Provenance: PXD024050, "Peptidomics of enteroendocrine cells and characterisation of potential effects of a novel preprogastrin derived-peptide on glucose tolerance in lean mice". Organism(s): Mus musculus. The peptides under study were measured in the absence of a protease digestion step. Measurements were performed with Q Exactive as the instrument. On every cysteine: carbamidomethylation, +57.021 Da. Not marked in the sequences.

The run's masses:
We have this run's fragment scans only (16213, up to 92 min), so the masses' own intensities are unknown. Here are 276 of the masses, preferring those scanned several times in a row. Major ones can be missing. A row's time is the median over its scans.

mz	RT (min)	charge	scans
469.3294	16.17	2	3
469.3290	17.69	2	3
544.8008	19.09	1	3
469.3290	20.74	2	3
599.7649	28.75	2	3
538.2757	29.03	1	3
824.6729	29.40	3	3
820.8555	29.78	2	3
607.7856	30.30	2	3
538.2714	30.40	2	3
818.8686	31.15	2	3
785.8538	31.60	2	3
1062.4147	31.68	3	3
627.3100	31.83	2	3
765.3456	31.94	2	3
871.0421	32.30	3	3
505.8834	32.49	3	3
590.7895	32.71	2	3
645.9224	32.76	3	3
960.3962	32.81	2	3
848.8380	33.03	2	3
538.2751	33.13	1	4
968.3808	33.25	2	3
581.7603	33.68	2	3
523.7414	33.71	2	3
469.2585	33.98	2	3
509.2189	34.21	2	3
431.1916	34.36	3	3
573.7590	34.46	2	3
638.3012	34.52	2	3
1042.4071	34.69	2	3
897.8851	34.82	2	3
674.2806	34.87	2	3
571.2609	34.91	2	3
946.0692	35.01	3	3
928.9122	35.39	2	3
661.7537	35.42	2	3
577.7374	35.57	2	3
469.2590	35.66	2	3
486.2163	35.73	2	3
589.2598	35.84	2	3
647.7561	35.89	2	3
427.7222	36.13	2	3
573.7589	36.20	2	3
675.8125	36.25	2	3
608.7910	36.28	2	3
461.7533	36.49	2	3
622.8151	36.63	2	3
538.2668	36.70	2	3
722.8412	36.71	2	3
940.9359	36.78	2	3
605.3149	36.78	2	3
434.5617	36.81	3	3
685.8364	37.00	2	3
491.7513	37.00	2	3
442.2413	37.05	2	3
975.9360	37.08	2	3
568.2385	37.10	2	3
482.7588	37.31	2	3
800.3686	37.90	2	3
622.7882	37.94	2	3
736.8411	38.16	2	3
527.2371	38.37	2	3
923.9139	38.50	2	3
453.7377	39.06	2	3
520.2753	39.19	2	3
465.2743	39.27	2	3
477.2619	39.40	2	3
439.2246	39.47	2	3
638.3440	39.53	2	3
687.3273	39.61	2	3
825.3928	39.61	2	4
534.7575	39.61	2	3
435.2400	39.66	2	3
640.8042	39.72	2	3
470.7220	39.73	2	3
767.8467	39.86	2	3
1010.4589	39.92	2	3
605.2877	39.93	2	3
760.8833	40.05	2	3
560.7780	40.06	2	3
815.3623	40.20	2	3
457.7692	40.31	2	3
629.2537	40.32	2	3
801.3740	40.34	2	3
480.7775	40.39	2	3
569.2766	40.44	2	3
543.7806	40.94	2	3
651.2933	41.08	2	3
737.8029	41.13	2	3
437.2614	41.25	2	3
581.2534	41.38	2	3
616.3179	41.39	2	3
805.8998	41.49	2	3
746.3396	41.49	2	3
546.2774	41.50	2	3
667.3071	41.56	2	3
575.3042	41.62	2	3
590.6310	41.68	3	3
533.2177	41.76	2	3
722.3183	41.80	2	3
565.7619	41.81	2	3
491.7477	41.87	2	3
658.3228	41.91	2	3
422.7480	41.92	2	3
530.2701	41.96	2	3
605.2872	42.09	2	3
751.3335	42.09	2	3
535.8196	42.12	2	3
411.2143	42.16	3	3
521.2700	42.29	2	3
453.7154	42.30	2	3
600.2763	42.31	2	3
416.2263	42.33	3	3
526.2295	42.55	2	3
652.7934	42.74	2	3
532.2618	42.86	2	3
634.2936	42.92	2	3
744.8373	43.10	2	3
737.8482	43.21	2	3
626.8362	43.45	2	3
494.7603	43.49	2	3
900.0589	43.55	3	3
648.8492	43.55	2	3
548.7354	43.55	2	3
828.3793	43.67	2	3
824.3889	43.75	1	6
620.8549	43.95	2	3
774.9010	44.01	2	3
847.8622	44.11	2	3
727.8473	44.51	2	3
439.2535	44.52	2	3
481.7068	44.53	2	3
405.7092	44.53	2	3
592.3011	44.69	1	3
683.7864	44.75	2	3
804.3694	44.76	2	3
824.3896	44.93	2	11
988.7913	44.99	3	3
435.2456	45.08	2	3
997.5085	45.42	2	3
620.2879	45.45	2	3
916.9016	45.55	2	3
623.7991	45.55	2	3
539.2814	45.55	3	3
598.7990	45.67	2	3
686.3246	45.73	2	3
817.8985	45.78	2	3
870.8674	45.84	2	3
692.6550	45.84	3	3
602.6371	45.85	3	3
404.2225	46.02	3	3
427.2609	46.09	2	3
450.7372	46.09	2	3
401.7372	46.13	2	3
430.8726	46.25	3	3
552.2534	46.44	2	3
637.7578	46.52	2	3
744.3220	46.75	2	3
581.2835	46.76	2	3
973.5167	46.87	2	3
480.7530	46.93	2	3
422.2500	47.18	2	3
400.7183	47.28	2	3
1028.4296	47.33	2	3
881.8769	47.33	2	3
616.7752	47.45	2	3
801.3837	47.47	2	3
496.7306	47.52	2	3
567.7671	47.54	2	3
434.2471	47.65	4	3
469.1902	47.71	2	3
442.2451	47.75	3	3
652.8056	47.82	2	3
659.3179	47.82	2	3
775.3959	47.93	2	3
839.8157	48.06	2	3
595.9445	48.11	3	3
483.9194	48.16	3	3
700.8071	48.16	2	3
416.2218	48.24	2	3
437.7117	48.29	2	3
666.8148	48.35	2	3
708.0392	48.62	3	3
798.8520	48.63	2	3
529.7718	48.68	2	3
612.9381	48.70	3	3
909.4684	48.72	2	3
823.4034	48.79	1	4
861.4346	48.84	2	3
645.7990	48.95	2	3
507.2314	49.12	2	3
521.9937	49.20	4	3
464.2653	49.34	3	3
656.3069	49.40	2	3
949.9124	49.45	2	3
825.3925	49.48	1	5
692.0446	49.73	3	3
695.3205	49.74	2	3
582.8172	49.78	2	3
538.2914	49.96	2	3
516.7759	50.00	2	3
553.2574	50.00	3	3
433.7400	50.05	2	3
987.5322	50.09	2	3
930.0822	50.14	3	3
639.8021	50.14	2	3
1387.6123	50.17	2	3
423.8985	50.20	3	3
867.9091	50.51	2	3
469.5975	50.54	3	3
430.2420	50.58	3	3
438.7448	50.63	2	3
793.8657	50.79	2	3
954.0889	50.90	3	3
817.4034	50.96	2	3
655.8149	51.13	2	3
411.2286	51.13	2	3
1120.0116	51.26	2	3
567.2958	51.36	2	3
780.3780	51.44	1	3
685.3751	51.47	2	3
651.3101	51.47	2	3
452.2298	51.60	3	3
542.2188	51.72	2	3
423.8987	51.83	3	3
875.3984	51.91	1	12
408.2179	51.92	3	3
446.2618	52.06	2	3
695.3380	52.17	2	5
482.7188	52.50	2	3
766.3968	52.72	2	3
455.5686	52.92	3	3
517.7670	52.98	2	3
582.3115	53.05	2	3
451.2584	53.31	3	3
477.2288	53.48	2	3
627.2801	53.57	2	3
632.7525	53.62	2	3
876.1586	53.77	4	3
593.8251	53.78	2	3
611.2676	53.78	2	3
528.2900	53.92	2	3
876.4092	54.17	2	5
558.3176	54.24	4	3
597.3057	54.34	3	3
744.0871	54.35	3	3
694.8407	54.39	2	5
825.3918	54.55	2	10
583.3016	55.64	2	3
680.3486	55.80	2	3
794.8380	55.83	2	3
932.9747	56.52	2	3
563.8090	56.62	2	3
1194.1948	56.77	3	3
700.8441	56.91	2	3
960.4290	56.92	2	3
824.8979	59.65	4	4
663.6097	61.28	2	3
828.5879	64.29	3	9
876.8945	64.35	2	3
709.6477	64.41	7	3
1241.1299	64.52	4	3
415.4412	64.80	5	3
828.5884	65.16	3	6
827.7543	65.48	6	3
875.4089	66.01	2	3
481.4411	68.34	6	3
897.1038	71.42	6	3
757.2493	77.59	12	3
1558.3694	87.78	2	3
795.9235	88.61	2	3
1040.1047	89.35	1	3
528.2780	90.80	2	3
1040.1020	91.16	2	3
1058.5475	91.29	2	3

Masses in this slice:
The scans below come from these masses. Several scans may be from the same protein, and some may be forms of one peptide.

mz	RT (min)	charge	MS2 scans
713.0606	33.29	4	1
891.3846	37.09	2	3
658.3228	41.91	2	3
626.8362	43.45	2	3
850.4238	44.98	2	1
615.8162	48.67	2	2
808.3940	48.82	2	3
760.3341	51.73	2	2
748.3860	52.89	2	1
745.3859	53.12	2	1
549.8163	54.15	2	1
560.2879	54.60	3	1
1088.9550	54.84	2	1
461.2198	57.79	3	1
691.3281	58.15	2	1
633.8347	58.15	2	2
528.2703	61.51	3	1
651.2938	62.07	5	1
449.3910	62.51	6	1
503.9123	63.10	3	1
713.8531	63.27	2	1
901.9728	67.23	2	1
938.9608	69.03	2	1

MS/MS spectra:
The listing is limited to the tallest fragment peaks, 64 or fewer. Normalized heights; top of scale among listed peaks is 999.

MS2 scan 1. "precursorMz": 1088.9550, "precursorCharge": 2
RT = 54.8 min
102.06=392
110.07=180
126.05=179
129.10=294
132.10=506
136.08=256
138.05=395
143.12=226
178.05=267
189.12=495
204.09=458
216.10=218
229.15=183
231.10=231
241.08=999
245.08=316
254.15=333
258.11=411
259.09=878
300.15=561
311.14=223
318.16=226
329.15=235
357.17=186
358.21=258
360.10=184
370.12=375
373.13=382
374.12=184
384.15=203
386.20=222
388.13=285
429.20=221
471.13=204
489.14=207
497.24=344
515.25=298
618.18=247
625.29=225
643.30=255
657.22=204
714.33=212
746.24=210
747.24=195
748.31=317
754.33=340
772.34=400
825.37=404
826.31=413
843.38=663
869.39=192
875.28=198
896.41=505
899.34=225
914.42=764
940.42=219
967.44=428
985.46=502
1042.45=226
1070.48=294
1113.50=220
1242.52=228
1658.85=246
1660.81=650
Peak identities:
- imm E, 102.06
- y1, 132.10
- y2, 189.12
- b3, 216.10
- internal GAE, 258.11
- y3-H2O, 300.15
- internal QEA-H2O, 311.14
- y3, 318.16
- internal QEA, 329.15
- a5, 358.21
- internal EDD, 360.10
- internal EEE-H2O, 370.12
- internal GAED, 373.13
- internal DEE, 374.12
- b5, 386.20
- internal EEE, 388.13
- y4-H2O, 429.20
- internal EDDE, 489.14
- b6-H2O, 497.24
- b6, 515.25
- b7-H2O, 625.29
- b7, 643.30
- b8-H2O, 754.33
- b8, 772.34
- b9-H2O, 825.37
- b9, 843.38
- b10-H2O, 896.41
- b10, 914.42
- b11-H2O, 967.44
- b11, 985.46
- b13, 1113.50
Peptide candidates:
#1 SGAGLEQEAAAGAEDDEEEEGI	99%
Protein: Heterogeneous nuclear ribonucleoprotein U (Hnrnpu, Q8VEK3)

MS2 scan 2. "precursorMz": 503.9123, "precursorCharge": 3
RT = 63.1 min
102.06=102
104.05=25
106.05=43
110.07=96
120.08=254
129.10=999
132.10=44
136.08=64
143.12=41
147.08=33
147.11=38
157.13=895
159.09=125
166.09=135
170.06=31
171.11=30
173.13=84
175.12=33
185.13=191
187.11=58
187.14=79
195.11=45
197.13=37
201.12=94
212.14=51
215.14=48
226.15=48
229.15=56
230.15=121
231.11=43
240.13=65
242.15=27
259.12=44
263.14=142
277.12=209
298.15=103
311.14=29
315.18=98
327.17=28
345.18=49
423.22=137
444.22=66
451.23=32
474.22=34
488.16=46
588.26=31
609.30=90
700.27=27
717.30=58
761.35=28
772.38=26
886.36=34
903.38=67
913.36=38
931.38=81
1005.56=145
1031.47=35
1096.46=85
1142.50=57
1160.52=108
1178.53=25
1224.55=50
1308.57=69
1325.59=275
Peak identities:
- imm E, 102.06
- imm F, 120.08
- a2, 157.13
- imm W, 159.09
- y1, 166.09
- b2, 185.13
- y2-H2O, 277.12
- internal TKD-H2O, 327.17
- internal TKD, 345.18
- y3, 423.22
- internal EWK, 444.22
- internal TKDE, 474.22
- internal DENE, 488.16
- y4, 609.30
- b7, 772.38
- y8, 1096.46
- y9, 1224.55
- y10-NH3, 1308.57
- y10, 1325.59
Peptide candidates:
#1 AITKDENEWKEF	99%
Protein: Protein CDV3 (Cdv3, Q4VAA2)

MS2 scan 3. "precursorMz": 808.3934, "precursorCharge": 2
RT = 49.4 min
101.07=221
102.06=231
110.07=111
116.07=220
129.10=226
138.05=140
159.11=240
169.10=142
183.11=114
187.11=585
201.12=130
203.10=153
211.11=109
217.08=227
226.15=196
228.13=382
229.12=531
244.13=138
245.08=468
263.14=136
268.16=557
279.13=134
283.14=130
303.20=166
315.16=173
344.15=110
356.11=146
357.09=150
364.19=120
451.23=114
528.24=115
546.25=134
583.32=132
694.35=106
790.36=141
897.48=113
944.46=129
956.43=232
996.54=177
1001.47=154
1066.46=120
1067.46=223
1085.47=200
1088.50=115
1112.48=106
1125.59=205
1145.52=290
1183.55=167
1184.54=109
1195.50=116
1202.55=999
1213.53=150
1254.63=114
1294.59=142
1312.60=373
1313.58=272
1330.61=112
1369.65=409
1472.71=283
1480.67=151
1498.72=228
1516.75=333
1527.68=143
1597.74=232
Peak identities:
- imm E, 102.06
- a2, 159.11
- b2-H2O, 169.10
- b2, 187.11
- internal ED-CO, 217.08
- internal PK, 226.15
- internal VQ, 228.13
- y2-H2O, 229.12
- internal ED, 245.08
- b3-H2O, 268.16
- internal SVQ, 315.16
- y3-H2O, 344.15
- b10, 897.48
- y8, 944.46
- b11, 996.54
- y9, 1001.47
- y10, 1088.50
- b12, 1125.59
- y11, 1145.52
- y12-H2O, 1184.54
- y12, 1202.55
- b13, 1254.63
- y13-H2O, 1312.60
- y13-NH3, 1313.58
- y13, 1330.61
- b14, 1369.65
- b15-H2O, 1480.67
Peptide candidates:
#1 VSVQGGSGPKVEEDEV	99%
Protein: Diacylglycerol O-acyltransferase 1 (Dgat1, Q9Z2A7)

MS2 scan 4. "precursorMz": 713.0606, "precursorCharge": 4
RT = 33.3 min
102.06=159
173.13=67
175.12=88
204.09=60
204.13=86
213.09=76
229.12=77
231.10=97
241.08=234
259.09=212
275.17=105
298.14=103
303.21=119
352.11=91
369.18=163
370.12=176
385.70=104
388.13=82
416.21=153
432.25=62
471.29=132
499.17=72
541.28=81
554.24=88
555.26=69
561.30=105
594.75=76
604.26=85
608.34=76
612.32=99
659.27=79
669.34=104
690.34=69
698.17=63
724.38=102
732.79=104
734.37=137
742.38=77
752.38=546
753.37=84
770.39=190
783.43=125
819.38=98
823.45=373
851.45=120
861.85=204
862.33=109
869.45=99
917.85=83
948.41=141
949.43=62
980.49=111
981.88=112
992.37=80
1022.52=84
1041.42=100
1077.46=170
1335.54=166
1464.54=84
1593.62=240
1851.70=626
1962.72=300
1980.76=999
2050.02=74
Peak identities:
- imm E, 102.06
- y1, 175.12
- internal VE, 229.12
- internal EE-CO, 231.10
- internal EE-H2O, 241.08
- internal EE, 259.09
- y2, 303.21
- internal EEE-H2O, 370.12
- b8++, 385.70
- internal EEE, 388.13
- y3, 432.25
- b5, 541.28
- b11-H2O++, 555.26
- y4, 561.30
- y9-H2O++, 594.75
- b6, 612.32
- y10-H2O++, 659.27
- b7, 669.34
- y5, 690.34
- y11++, 732.79
- b8-H2O, 752.38
- b8-NH3, 753.37
- b8, 770.39
- y6, 819.38
- b9-H2O, 851.45
- y13++, 861.85
- b9, 869.45
- y14-NH3++, 917.85
- y7, 948.41
- b10-H2O, 980.49
- y15-H2O++, 981.88
- y8, 1077.46
- y10, 1335.54
- y12, 1593.62
- y14, 1851.70
- y15-H2O, 1962.72
- y15, 1980.76
Peptide candidates:
#1 QRQGAAGTVEEEEEEEEEEEEEKR	99%
Protein: Ankyrin repeat and SAM domain-containing protein 4B (Anks4b, Q8K3X6)

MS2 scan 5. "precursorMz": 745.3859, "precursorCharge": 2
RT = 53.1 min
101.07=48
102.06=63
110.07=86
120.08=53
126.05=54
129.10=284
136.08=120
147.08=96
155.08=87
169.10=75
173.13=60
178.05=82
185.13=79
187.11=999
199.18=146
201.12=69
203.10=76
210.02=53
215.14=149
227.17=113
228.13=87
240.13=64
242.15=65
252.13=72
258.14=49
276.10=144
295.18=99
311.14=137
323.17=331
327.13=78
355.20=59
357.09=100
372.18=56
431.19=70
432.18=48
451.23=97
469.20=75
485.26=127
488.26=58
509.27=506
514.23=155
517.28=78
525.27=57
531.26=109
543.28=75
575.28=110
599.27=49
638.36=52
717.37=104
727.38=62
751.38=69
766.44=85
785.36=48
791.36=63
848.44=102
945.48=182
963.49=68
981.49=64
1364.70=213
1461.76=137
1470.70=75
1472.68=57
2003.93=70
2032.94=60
Peak identities:
- y2-H2O, 169.10
- b2, 185.13
- y2, 187.11
- y3-H2O, 240.13
- internal LAG, 242.15
- internal PGP, 252.13
- y3, 258.14
- internal APGP, 323.17
- internal PGGD, 327.13
- y4, 355.20
- internal PGGDAA, 469.20
- y6, 509.27
- b12-H2O, 963.49
- b12, 981.49
Peptide candidates:
#1 ALLAGSPGGDAAPGPAPA	90%
Protein: Y-box-binding protein 3 (Ybx3, Q9JKB3)

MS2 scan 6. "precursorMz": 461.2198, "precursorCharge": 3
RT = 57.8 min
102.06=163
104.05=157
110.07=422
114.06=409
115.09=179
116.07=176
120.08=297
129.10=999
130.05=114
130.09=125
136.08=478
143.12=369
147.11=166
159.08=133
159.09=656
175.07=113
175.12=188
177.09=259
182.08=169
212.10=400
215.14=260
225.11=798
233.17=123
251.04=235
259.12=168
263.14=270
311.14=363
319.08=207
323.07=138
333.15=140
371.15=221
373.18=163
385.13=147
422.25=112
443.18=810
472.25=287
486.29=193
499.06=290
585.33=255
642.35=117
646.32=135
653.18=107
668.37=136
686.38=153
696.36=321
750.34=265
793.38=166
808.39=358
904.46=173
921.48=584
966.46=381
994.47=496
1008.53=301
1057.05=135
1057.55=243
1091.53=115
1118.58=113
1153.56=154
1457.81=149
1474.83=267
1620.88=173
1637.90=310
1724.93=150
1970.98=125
Peak identities:
- imm E, 102.06
- imm H, 110.07
- y2-H2O, 159.08
- imm W, 159.09
- y2, 177.09
- y4-NH3, 371.15
- b4, 422.25
- b8, 808.39
- b9, 994.47
- b10, 1091.53
Peptide candidates:
#1 KGVHAEEGWPNSA	90%
Protein: Carbonyl reductase [NADPH] 1 (Cbr1, P48758)

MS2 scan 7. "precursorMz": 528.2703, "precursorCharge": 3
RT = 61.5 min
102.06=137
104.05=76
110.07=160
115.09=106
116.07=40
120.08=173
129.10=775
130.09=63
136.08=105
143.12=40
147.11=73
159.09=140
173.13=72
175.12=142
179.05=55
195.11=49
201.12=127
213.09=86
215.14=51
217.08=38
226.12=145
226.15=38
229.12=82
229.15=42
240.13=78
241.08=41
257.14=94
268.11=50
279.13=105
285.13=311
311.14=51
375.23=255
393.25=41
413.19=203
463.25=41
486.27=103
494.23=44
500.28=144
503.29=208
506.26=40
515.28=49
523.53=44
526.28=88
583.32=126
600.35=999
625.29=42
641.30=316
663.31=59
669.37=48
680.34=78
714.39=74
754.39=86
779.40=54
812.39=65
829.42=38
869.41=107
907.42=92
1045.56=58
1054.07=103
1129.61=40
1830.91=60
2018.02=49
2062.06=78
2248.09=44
Peak identities:
- imm H, 110.07
- imm F, 120.08
- internal SI-CO, 173.13
- y1, 175.12
- internal SI, 201.12
- internal PQ, 226.12
- internal LD, 229.12
- a2, 257.14
- b2, 285.13
- y3, 375.23
- b3, 413.19
- y4-NH3, 486.27
- internal HQLD, 494.23
- y4, 503.29
- b4, 526.28
- y5-NH3, 583.32
- y5, 600.35
- b5, 641.30
- y6, 714.39
- b6, 754.39
- y7-NH3, 812.39
- y7, 829.42
- b7, 869.41
Peptide candidates:
#1 FHQLDIDNPQSIR	99%
Protein: Carbonyl reductase [NADPH] 1 (Cbr1, P48758)

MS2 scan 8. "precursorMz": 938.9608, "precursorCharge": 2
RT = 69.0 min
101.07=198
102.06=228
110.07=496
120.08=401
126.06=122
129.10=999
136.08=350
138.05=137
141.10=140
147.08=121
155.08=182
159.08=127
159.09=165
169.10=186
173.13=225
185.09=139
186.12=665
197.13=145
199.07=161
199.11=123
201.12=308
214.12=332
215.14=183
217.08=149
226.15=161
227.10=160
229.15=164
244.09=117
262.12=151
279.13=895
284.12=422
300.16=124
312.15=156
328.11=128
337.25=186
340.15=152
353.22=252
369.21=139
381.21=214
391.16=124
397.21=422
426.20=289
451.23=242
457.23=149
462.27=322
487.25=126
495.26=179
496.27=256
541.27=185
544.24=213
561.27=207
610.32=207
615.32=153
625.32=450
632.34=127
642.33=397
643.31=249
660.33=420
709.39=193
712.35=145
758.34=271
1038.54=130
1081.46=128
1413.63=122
Peak identities:
- y1-H2O, 102.06
- a2, 186.12
- b2, 214.12
- y2-H2O, 215.14
- b6, 610.32
- b7, 709.39
- b10, 1038.54
Peptide candidates:
#1 NVPGEIVESLSSSEESIT	60%
#2 KGSSSSM(ox)TSRVYQVSRT	10%
#3 something unlisted	30%
Protein: Beta-casein (CSN2, P02666, Bos taurus), a common contaminant, if the peptide is right

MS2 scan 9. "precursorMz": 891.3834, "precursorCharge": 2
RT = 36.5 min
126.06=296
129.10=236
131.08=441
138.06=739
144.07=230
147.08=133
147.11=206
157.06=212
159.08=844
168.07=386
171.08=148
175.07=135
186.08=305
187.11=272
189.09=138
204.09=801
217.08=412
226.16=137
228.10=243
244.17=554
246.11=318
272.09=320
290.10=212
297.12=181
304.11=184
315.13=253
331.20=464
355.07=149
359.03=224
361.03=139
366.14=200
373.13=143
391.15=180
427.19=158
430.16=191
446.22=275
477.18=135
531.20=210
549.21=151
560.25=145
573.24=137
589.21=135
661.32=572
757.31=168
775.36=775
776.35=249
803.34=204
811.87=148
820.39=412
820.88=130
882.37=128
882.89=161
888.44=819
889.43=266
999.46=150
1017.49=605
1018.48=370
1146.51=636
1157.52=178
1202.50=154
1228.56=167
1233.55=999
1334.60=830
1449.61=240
Peak identities:
- y1-H2O, 129.10
- a2, 131.08
- internal SS-CO, 147.08
- y1, 147.11
- internal SS-H2O, 157.06
- b2, 159.08
- internal TS-H2O, 171.08
- internal SS, 175.07
- internal TS, 189.09
- internal DT, 217.08
- y2-H2O, 226.16
- b3-H2O, 228.10
- y2, 244.17
- b3, 246.11
- internal SSD-H2O, 272.09
- internal SSD, 290.10
- internal SDT, 304.11
- b4-H2O, 315.13
- y3, 331.20
- internal SSDT, 391.15
- b5-H2O, 430.16
- y4, 446.22
- b6-H2O, 531.20
- b6, 549.21
- y6, 661.32
- y7, 775.36
- y15-H2O++, 803.34
- p-H2O++, 882.37
- p-NH3++, 882.89
- y8, 888.44
- y9-H2O, 999.46
- y9, 1017.49
- y10, 1146.51
- y11, 1233.55
- y12, 1334.60
- y13, 1449.61
Peptide candidates:
#1 SASSDTSEELNSQDSPK	99%
Protein: Na(+)/H(+) exchange regulatory cofactor NHE-RF1 (Nherf1, P70441)

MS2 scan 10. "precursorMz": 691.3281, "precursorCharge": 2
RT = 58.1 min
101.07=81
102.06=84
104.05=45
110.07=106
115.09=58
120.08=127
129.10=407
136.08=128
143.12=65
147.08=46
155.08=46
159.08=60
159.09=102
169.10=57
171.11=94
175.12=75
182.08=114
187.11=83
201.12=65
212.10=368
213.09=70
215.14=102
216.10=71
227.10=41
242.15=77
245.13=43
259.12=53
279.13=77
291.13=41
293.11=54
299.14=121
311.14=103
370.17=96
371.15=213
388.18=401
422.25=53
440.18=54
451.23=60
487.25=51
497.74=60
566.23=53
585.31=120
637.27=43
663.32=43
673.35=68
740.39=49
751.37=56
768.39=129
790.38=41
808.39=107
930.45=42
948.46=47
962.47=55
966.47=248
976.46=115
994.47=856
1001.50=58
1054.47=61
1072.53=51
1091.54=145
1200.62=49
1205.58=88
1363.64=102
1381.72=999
The same neutral mass as scan 6, at another charge and at about the same time. Shared peaks include that scan's b4, b8, b9 and b10.
Peak identities:
- imm E, 102.06
- imm H, 110.07
- y2-H2O, 159.08
- imm W, 159.09
- b2-NH3, 169.10
- y3, 291.13
- internal PNS, 299.14
- y4-H2O, 370.17
- y4-NH3, 371.15
- y4, 388.18
- b4, 422.25
- b9++, 497.74
- b7, 751.37
- b8-H2O, 790.38
- b8, 808.39
- a9, 966.47
- b9-H2O, 976.46
- b9, 994.47
- b10, 1091.54
- b11, 1205.58
Peptide candidates:
#1 KGVHAEEGWPNSA	99%
Protein: Carbonyl reductase [NADPH] 1 (Cbr1, P48758)

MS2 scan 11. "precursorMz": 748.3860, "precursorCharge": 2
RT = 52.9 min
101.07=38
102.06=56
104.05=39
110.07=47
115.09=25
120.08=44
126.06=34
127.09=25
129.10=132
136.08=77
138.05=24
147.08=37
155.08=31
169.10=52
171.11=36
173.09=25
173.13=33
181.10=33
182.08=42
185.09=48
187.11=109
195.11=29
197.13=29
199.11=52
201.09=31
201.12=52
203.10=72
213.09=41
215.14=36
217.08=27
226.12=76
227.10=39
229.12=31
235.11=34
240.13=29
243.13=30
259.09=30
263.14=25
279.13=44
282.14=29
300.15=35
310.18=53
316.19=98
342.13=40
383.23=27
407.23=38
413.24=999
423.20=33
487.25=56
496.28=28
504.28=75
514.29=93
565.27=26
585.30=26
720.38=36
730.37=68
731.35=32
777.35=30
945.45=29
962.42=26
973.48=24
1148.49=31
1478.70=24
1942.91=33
Peak identities: nothing assigned
Peptide candidates: not identified

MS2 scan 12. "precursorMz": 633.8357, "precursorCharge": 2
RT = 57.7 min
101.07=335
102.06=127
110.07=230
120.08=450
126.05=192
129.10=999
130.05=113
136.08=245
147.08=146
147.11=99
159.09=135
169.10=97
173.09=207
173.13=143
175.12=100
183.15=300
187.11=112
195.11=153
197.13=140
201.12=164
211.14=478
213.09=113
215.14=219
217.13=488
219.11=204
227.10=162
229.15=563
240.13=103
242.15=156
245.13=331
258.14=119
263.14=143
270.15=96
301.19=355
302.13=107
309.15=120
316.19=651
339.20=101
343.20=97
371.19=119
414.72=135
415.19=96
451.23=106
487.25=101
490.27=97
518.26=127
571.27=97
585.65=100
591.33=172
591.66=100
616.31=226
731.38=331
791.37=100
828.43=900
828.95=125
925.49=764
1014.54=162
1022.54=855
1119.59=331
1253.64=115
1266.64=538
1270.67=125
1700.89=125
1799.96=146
Peak identities:
- imm H, 110.07
- imm F, 120.08
- a2, 217.13
- b2, 245.13
- y4, 343.20
- y9++, 414.72
- y8, 731.38
- y9, 828.43
- y10, 925.49
- y11, 1022.54
- y12, 1119.59
Peptide candidates:
#1 FPPPPPPHGPGIG	99%
Protein: Submaxillary gland androgen-regulated protein 3A (Smr3a, Q61900)

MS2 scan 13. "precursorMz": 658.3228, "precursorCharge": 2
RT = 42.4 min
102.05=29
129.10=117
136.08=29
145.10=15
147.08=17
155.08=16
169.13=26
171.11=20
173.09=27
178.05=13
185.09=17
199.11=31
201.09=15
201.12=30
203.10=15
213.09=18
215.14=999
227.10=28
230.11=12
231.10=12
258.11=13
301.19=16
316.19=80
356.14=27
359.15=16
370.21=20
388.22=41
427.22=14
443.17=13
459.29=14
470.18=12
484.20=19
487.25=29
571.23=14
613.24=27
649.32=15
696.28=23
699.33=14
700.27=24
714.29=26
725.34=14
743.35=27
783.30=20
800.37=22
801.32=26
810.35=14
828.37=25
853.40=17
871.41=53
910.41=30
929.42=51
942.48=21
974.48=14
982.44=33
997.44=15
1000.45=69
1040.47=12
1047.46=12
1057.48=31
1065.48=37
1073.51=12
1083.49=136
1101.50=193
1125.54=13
Peak identities:
- imm E, 102.05
- a2, 145.10
- b2-H2O, 155.08
- internal TP-CO, 171.11
- b2, 173.09
- internal SP, 185.09
- internal TP, 199.11
- internal AE, 201.09
- internal ET-CO, 203.10
- internal ET-H2O, 213.09
- y2, 215.14
- internal PE, 227.10
- internal ET, 231.10
- internal EGA, 258.11
- b3, 301.19
- y3, 316.19
- internal PEE, 356.14
- internal GAET, 359.15
- b4-H2O, 370.21
- b4, 388.22
- y4-H2O, 427.22
- internal SPEE, 443.17
- internal PEEGA, 484.20
- internal PEEGAE, 613.24
- p-H2O++, 649.32
- b7-H2O, 725.34
- b7, 743.35
- b8, 800.37
- b9-H2O, 853.40
- b9, 871.41
- y9-H2O, 910.41
- b10-H2O, 982.44
- y10-H2O, 997.44
- b10, 1000.45
- a11, 1073.51
- b11-H2O, 1083.49
- b11, 1101.50
- y11-H2O, 1125.54
Peptide candidates:
#1 ATKSPEEGAETPV	99%
Protein: Carbonyl reductase [NADPH] 1 (Cbr1, P48758)

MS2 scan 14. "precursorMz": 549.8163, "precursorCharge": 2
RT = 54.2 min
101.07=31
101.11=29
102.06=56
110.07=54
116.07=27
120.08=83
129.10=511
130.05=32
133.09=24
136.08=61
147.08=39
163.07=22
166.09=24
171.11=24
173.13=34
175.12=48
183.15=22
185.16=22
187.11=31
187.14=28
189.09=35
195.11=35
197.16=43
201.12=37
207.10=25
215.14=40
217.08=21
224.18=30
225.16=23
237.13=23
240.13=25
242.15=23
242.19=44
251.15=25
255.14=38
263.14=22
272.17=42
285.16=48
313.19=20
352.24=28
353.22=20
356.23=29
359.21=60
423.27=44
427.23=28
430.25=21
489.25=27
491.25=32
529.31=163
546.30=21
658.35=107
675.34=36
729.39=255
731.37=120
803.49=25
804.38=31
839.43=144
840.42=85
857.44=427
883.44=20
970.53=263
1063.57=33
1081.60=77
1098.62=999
Peak identities:
- a1, 101.11
- imm E, 102.06
- y1, 175.12
- b2-H2O, 224.18
- b2-NH3, 225.16
- b2, 242.19
- y2-NH3, 255.14
- y2, 272.17
- internal LQA, 313.19
- b3-H2O, 352.24
- b3-NH3, 353.22
- y3, 359.21
- b4-H2O, 423.27
- y5, 529.31
- y6, 658.35
- y7, 729.39
- y8-H2O, 839.43
- y8-NH3, 840.42
- y8, 857.44
- y9, 970.53
- p, 1098.62
Peptide candidates:
#1 KLQAEGLSPR	99%
Protein: Carbonyl reductase [NADPH] 1 (Cbr1, P48758)

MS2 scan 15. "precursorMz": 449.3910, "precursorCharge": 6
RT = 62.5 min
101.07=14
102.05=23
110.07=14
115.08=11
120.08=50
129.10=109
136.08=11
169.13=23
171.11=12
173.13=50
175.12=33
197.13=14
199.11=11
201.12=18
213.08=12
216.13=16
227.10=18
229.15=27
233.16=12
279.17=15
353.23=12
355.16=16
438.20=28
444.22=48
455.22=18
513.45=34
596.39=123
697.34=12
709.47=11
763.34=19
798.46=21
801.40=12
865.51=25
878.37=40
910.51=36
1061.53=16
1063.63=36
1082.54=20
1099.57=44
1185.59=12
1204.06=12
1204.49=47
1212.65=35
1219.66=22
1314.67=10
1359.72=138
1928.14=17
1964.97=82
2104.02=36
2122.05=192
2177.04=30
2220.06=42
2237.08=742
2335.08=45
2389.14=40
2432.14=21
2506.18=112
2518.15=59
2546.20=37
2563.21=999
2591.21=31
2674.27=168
Peak identities: nothing assigned
Peptide candidates: not identified

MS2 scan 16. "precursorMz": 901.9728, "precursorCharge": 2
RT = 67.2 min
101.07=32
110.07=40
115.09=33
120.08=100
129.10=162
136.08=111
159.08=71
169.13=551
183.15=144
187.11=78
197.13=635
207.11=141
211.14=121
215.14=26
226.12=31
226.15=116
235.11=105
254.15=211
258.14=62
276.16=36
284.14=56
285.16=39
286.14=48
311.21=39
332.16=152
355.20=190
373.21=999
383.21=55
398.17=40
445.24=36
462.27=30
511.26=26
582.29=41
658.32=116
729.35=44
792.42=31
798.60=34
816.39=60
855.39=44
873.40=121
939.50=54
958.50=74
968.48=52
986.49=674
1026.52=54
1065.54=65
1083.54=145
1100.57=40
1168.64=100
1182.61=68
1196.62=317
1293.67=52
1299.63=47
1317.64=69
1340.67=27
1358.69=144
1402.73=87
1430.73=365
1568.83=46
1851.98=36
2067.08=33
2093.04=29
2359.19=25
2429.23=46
Peak identities:
- imm F, 120.08
- imm Y, 136.08
- y2-H2O, 159.08
- a2, 207.11
- b2, 235.11
- internal PVG, 254.15
- y3-H2O, 258.14
- y3, 276.16
- b3, 332.16
- y4-H2O, 355.20
- y4, 373.21
- b4, 445.24
- internal PKGPSD, 582.29
- b10, 1026.52
- b13-H2O, 1299.63
- b13, 1317.64
- y14-H2O, 1340.67
- y14, 1358.69
- a14, 1402.73
- b14, 1430.73
- y16, 1568.83
Peptide candidates:
#1 AYPLPKGPSDFSGLPVGT	90%
Protein: IST1 homolog (Ist1, Q9CX00)

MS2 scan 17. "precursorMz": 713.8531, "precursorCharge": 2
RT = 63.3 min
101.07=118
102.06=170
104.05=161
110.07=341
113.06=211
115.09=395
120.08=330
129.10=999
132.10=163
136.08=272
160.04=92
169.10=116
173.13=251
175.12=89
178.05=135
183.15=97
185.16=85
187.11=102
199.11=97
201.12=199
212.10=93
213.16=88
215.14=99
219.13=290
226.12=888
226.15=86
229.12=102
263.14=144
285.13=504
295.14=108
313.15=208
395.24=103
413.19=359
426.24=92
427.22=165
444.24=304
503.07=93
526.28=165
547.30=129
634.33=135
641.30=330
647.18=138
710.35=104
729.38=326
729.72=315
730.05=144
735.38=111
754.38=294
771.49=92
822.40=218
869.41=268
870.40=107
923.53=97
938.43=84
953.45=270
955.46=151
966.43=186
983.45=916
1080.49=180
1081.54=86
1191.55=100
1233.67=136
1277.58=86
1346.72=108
Relative to scan 7, the neutral mass is about 156.10 Da lighter. Recurring here: that scan's b2, b3, b4, b5, b6 and b7. Shifted by that mass: that scan's y3 to 219.13 (y2 here), y5 to 444.24 (y4 here).
Peak identities:
- imm H, 110.07
- imm F, 120.08
- y1, 132.10
- y2-H2O, 201.12
- y2, 219.13
- b2, 285.13
- internal PQS-H2O, 295.14
- internal PQS, 313.15
- b3, 413.19
- y4-H2O, 426.24
- y4-NH3, 427.22
- y4, 444.24
- b4, 526.28
- b5, 641.30
- b6, 754.38
- b7, 869.41
- a8, 955.46
- b8-NH3, 966.43
- b8, 983.45
- b11-H2O, 1277.58
Peptide candidates:
#1 FHQLDIDNPQSI	99%
Protein: Carbonyl reductase [NADPH] 1 (Cbr1, P48758)

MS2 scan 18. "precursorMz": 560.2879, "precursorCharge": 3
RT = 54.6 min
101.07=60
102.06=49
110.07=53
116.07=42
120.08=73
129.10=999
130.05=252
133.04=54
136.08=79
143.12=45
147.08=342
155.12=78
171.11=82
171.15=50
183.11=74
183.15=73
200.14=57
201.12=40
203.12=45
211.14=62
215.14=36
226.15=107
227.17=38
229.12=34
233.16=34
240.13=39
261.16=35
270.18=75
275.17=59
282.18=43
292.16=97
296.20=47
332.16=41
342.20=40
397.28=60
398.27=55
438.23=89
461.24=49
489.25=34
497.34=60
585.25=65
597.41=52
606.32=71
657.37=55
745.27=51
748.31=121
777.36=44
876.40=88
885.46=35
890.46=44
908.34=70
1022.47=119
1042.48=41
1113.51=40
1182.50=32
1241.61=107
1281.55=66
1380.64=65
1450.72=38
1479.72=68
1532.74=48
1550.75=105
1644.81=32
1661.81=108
Peak identities:
- imm Q, 101.07
- imm E, 102.06
- y1-NH3, 130.05
- imm C(cam), 133.04
- imm Y, 136.08
- y1, 147.08
- b2-NH3, 183.11
- b2, 200.14
- internal AVV, 270.18
- y2, 275.17
- b3-NH3, 282.18
- b4, 398.27
- y3, 438.23
- b5, 497.34
- internal PKDED, 585.25
- b6, 657.37
- internal PKDEDY, 748.31
- y8, 1022.47
- y9, 1182.50
- b11, 1241.61
- y11, 1380.64
- y12, 1479.72
- y13-H2O, 1532.74
- y13, 1550.75
Peptide candidates:
#1 KAVVVCPKDEDYKQ	99%
Protein: Heterogeneous nuclear ribonucleoprotein U (Hnrnpu, Q8VEK3)

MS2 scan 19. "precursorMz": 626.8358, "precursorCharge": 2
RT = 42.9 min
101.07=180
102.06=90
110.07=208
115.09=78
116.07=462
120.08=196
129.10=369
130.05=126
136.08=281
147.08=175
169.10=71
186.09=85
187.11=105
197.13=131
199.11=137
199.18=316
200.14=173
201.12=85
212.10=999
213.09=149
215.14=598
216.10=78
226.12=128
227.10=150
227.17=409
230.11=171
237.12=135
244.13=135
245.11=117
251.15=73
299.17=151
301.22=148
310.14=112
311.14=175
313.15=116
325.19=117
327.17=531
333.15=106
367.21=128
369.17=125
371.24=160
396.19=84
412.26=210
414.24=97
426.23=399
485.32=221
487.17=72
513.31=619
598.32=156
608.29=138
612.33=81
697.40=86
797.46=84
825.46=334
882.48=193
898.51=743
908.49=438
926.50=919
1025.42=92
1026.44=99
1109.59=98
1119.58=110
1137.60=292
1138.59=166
Peak identities:
- imm Q, 101.07
- y1, 116.07
- y2-H2O, 212.10
- y2-NH3, 213.09
- y2, 230.11
- y3-NH3, 310.14
- internal PSQ, 313.15
- y3, 327.17
- b4, 414.24
- a5, 485.32
- b5, 513.31
- b7, 697.40
- a8, 797.46
- b8, 825.46
- a9, 898.51
- b9-H2O, 908.49
- b9, 926.50
- b11, 1137.60
Peptide candidates:
#1 VRTGVPSQTPNP	99%
Protein: Mucin-13 (Muc13, P19467)

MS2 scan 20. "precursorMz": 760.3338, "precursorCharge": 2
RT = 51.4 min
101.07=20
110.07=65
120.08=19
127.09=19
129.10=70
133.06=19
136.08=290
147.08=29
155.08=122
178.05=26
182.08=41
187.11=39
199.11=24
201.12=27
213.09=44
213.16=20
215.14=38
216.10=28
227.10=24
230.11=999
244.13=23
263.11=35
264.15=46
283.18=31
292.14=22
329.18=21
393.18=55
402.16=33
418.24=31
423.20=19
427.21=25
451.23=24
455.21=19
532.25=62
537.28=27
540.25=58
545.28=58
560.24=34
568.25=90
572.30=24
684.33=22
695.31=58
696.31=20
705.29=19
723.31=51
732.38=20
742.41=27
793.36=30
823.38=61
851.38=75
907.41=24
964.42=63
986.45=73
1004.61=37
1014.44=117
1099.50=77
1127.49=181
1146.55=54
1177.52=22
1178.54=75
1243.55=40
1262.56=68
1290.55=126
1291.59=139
Peak identities:
- imm H, 110.07
- internal PG-CO, 127.09
- y2, 133.06
- imm Y, 136.08
- internal PG, 155.08
- y3, 230.11
- internal PGH, 292.14
- y4, 393.18
- a5, 540.25
- b5, 568.25
- b8, 793.36
- b10, 907.41
- b11, 964.42
- a12, 1099.50
- b12, 1127.49
- y14, 1243.55
- a13, 1262.56
- b13, 1290.55
Peptide candidates:
#1 (ac)-AYPGHPGAGGGYYPGG	99%
Protein: Sorcin (Sri, Q6P069)

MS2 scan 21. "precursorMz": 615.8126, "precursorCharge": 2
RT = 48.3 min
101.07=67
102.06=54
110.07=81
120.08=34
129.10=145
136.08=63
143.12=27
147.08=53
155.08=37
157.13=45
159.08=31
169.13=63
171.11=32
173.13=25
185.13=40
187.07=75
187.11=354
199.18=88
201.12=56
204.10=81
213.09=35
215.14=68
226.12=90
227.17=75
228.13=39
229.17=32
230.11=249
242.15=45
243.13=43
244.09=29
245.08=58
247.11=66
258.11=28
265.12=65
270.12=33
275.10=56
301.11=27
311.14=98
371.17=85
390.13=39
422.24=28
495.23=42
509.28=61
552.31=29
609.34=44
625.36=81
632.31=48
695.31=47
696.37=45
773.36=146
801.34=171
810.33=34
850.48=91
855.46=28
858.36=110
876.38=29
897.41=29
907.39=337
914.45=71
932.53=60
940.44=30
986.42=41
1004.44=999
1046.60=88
Peak identities:
- imm Q, 101.07
- imm E, 102.06
- imm H, 110.07
- y1, 147.08
- y2-NH3, 187.07
- a2, 199.18
- y2, 204.10
- b2, 227.17
- internal AEG, 258.11
- y5, 495.23
- y7, 695.31
- y8, 810.33
- y9, 907.39
- y10-H2O, 986.42
- y10, 1004.44
Peptide candidates:
#1 LLPPDAEGPHGQ	90%
Protein: Carbonyl reductase [NADPH] 1 (Cbr1, P48758)

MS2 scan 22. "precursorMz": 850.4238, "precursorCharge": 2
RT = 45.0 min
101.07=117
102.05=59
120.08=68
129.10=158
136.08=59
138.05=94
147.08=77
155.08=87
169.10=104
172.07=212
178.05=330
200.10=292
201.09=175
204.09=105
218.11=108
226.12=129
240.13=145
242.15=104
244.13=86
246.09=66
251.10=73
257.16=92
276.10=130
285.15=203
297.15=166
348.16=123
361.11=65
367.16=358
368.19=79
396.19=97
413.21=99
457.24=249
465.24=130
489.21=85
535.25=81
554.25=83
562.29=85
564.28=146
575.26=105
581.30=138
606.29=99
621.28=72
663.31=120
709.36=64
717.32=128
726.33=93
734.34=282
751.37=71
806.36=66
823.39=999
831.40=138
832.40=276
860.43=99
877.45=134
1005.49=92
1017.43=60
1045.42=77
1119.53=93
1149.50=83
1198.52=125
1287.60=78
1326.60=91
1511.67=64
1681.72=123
Peak identities:
- imm Q, 101.07
- b2, 172.07
- y2-H2O, 200.10
- y2-NH3, 201.09
- y2, 218.11
- internal APA, 240.13
- a3, 257.16
- b3, 285.15
- internal QPA, 297.15
- internal PPGD, 367.16
- b4-NH3, 396.19
- b4, 413.21
- y5, 457.24
- internal PAPAQ, 465.24
- internal PPGDPA, 535.25
- b6-NH3, 564.28
- b6, 581.30
- y8, 726.33
- y9-NH3, 806.36
- y9, 823.39
- b9-NH3, 860.43
- b9, 877.45
- y12, 1119.53
Peptide candidates:
#1 GNLQPAPAQPPGDPAAQA	90%
Protein: Ubiquitin domain-containing protein UBFD1 (Ubfd1, Q78JW9)

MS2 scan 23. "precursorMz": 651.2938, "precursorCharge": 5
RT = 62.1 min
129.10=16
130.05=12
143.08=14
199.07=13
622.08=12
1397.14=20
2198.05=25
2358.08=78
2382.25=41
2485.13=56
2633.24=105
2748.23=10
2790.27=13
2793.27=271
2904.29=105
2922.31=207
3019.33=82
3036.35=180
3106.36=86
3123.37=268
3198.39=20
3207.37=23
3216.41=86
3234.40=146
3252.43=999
Peak identities: nothing assigned
Peptide candidates: none found

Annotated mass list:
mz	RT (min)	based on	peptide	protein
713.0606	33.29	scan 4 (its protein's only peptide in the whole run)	QRQGAAGTVEEEEEEEEEEEEEKR	Anks4b (rests on one peptide)
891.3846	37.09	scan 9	SASSDTSEELNSQDSPK	Nherf1
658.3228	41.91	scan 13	ATKSPEEGAETPV	Cbr1
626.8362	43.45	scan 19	VRTGVPSQTPNP	Muc13
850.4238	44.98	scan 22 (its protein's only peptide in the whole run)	GNLQPAPAQPPGDPAAQA	Ubfd1 (rests on one peptide)
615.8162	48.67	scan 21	LLPPDAEGPHGQ	Cbr1
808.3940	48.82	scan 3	VSVQGGSGPKVEEDEV	Dgat1
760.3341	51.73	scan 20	(ac)-AYPGHPGAGGGYYPGG	Sri
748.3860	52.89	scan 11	unlabelled	-
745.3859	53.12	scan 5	ALLAGSPGGDAAPGPAPA	Ybx3
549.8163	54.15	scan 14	KLQAEGLSPR	Cbr1
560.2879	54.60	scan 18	KAVVVCPKDEDYKQ	Hnrnpu
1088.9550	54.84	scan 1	SGAGLEQEAAAGAEDDEEEEGI	Hnrnpu
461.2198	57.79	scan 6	KGVHAEEGWPNSA	Cbr1
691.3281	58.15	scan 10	KGVHAEEGWPNSA	Cbr1
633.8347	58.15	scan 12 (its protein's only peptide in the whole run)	FPPPPPPHGPGIG	Smr3a (rests on one peptide)
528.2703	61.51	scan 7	FHQLDIDNPQSIR	Cbr1
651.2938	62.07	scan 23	unlabelled	-
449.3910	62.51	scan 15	unlabelled	-
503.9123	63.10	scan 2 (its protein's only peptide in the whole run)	AITKDENEWKEF	Cdv3 (rests on one peptide)
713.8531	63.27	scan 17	FHQLDIDNPQSI	Cbr1
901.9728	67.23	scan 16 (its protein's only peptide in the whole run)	AYPLPKGPSDFSGLPVGT	Ist1 (rests on one peptide)
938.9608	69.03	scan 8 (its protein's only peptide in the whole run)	NVPGEIVESLSSSEESIT (uncertain)	CSN2 of Bos taurus, a contaminant, if the peptide is right (rests on one peptide)

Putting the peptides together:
- Scans 1 and 18: 2 peptides of Heterogeneous nuclear ribonucleoprotein U (Hnrnpu, Q8VEK3). These scans cover residues 69-90 and 578-591 of its 800 residues.
- Scans 6, 7, 10, 13, 14, 17 and 21: 6 peptides of Carbonyl reductase [NADPH] 1 (Cbr1, P48758). These scans cover residues 49-71, 181-193, 240-252 and 256-267 of its 277 residues.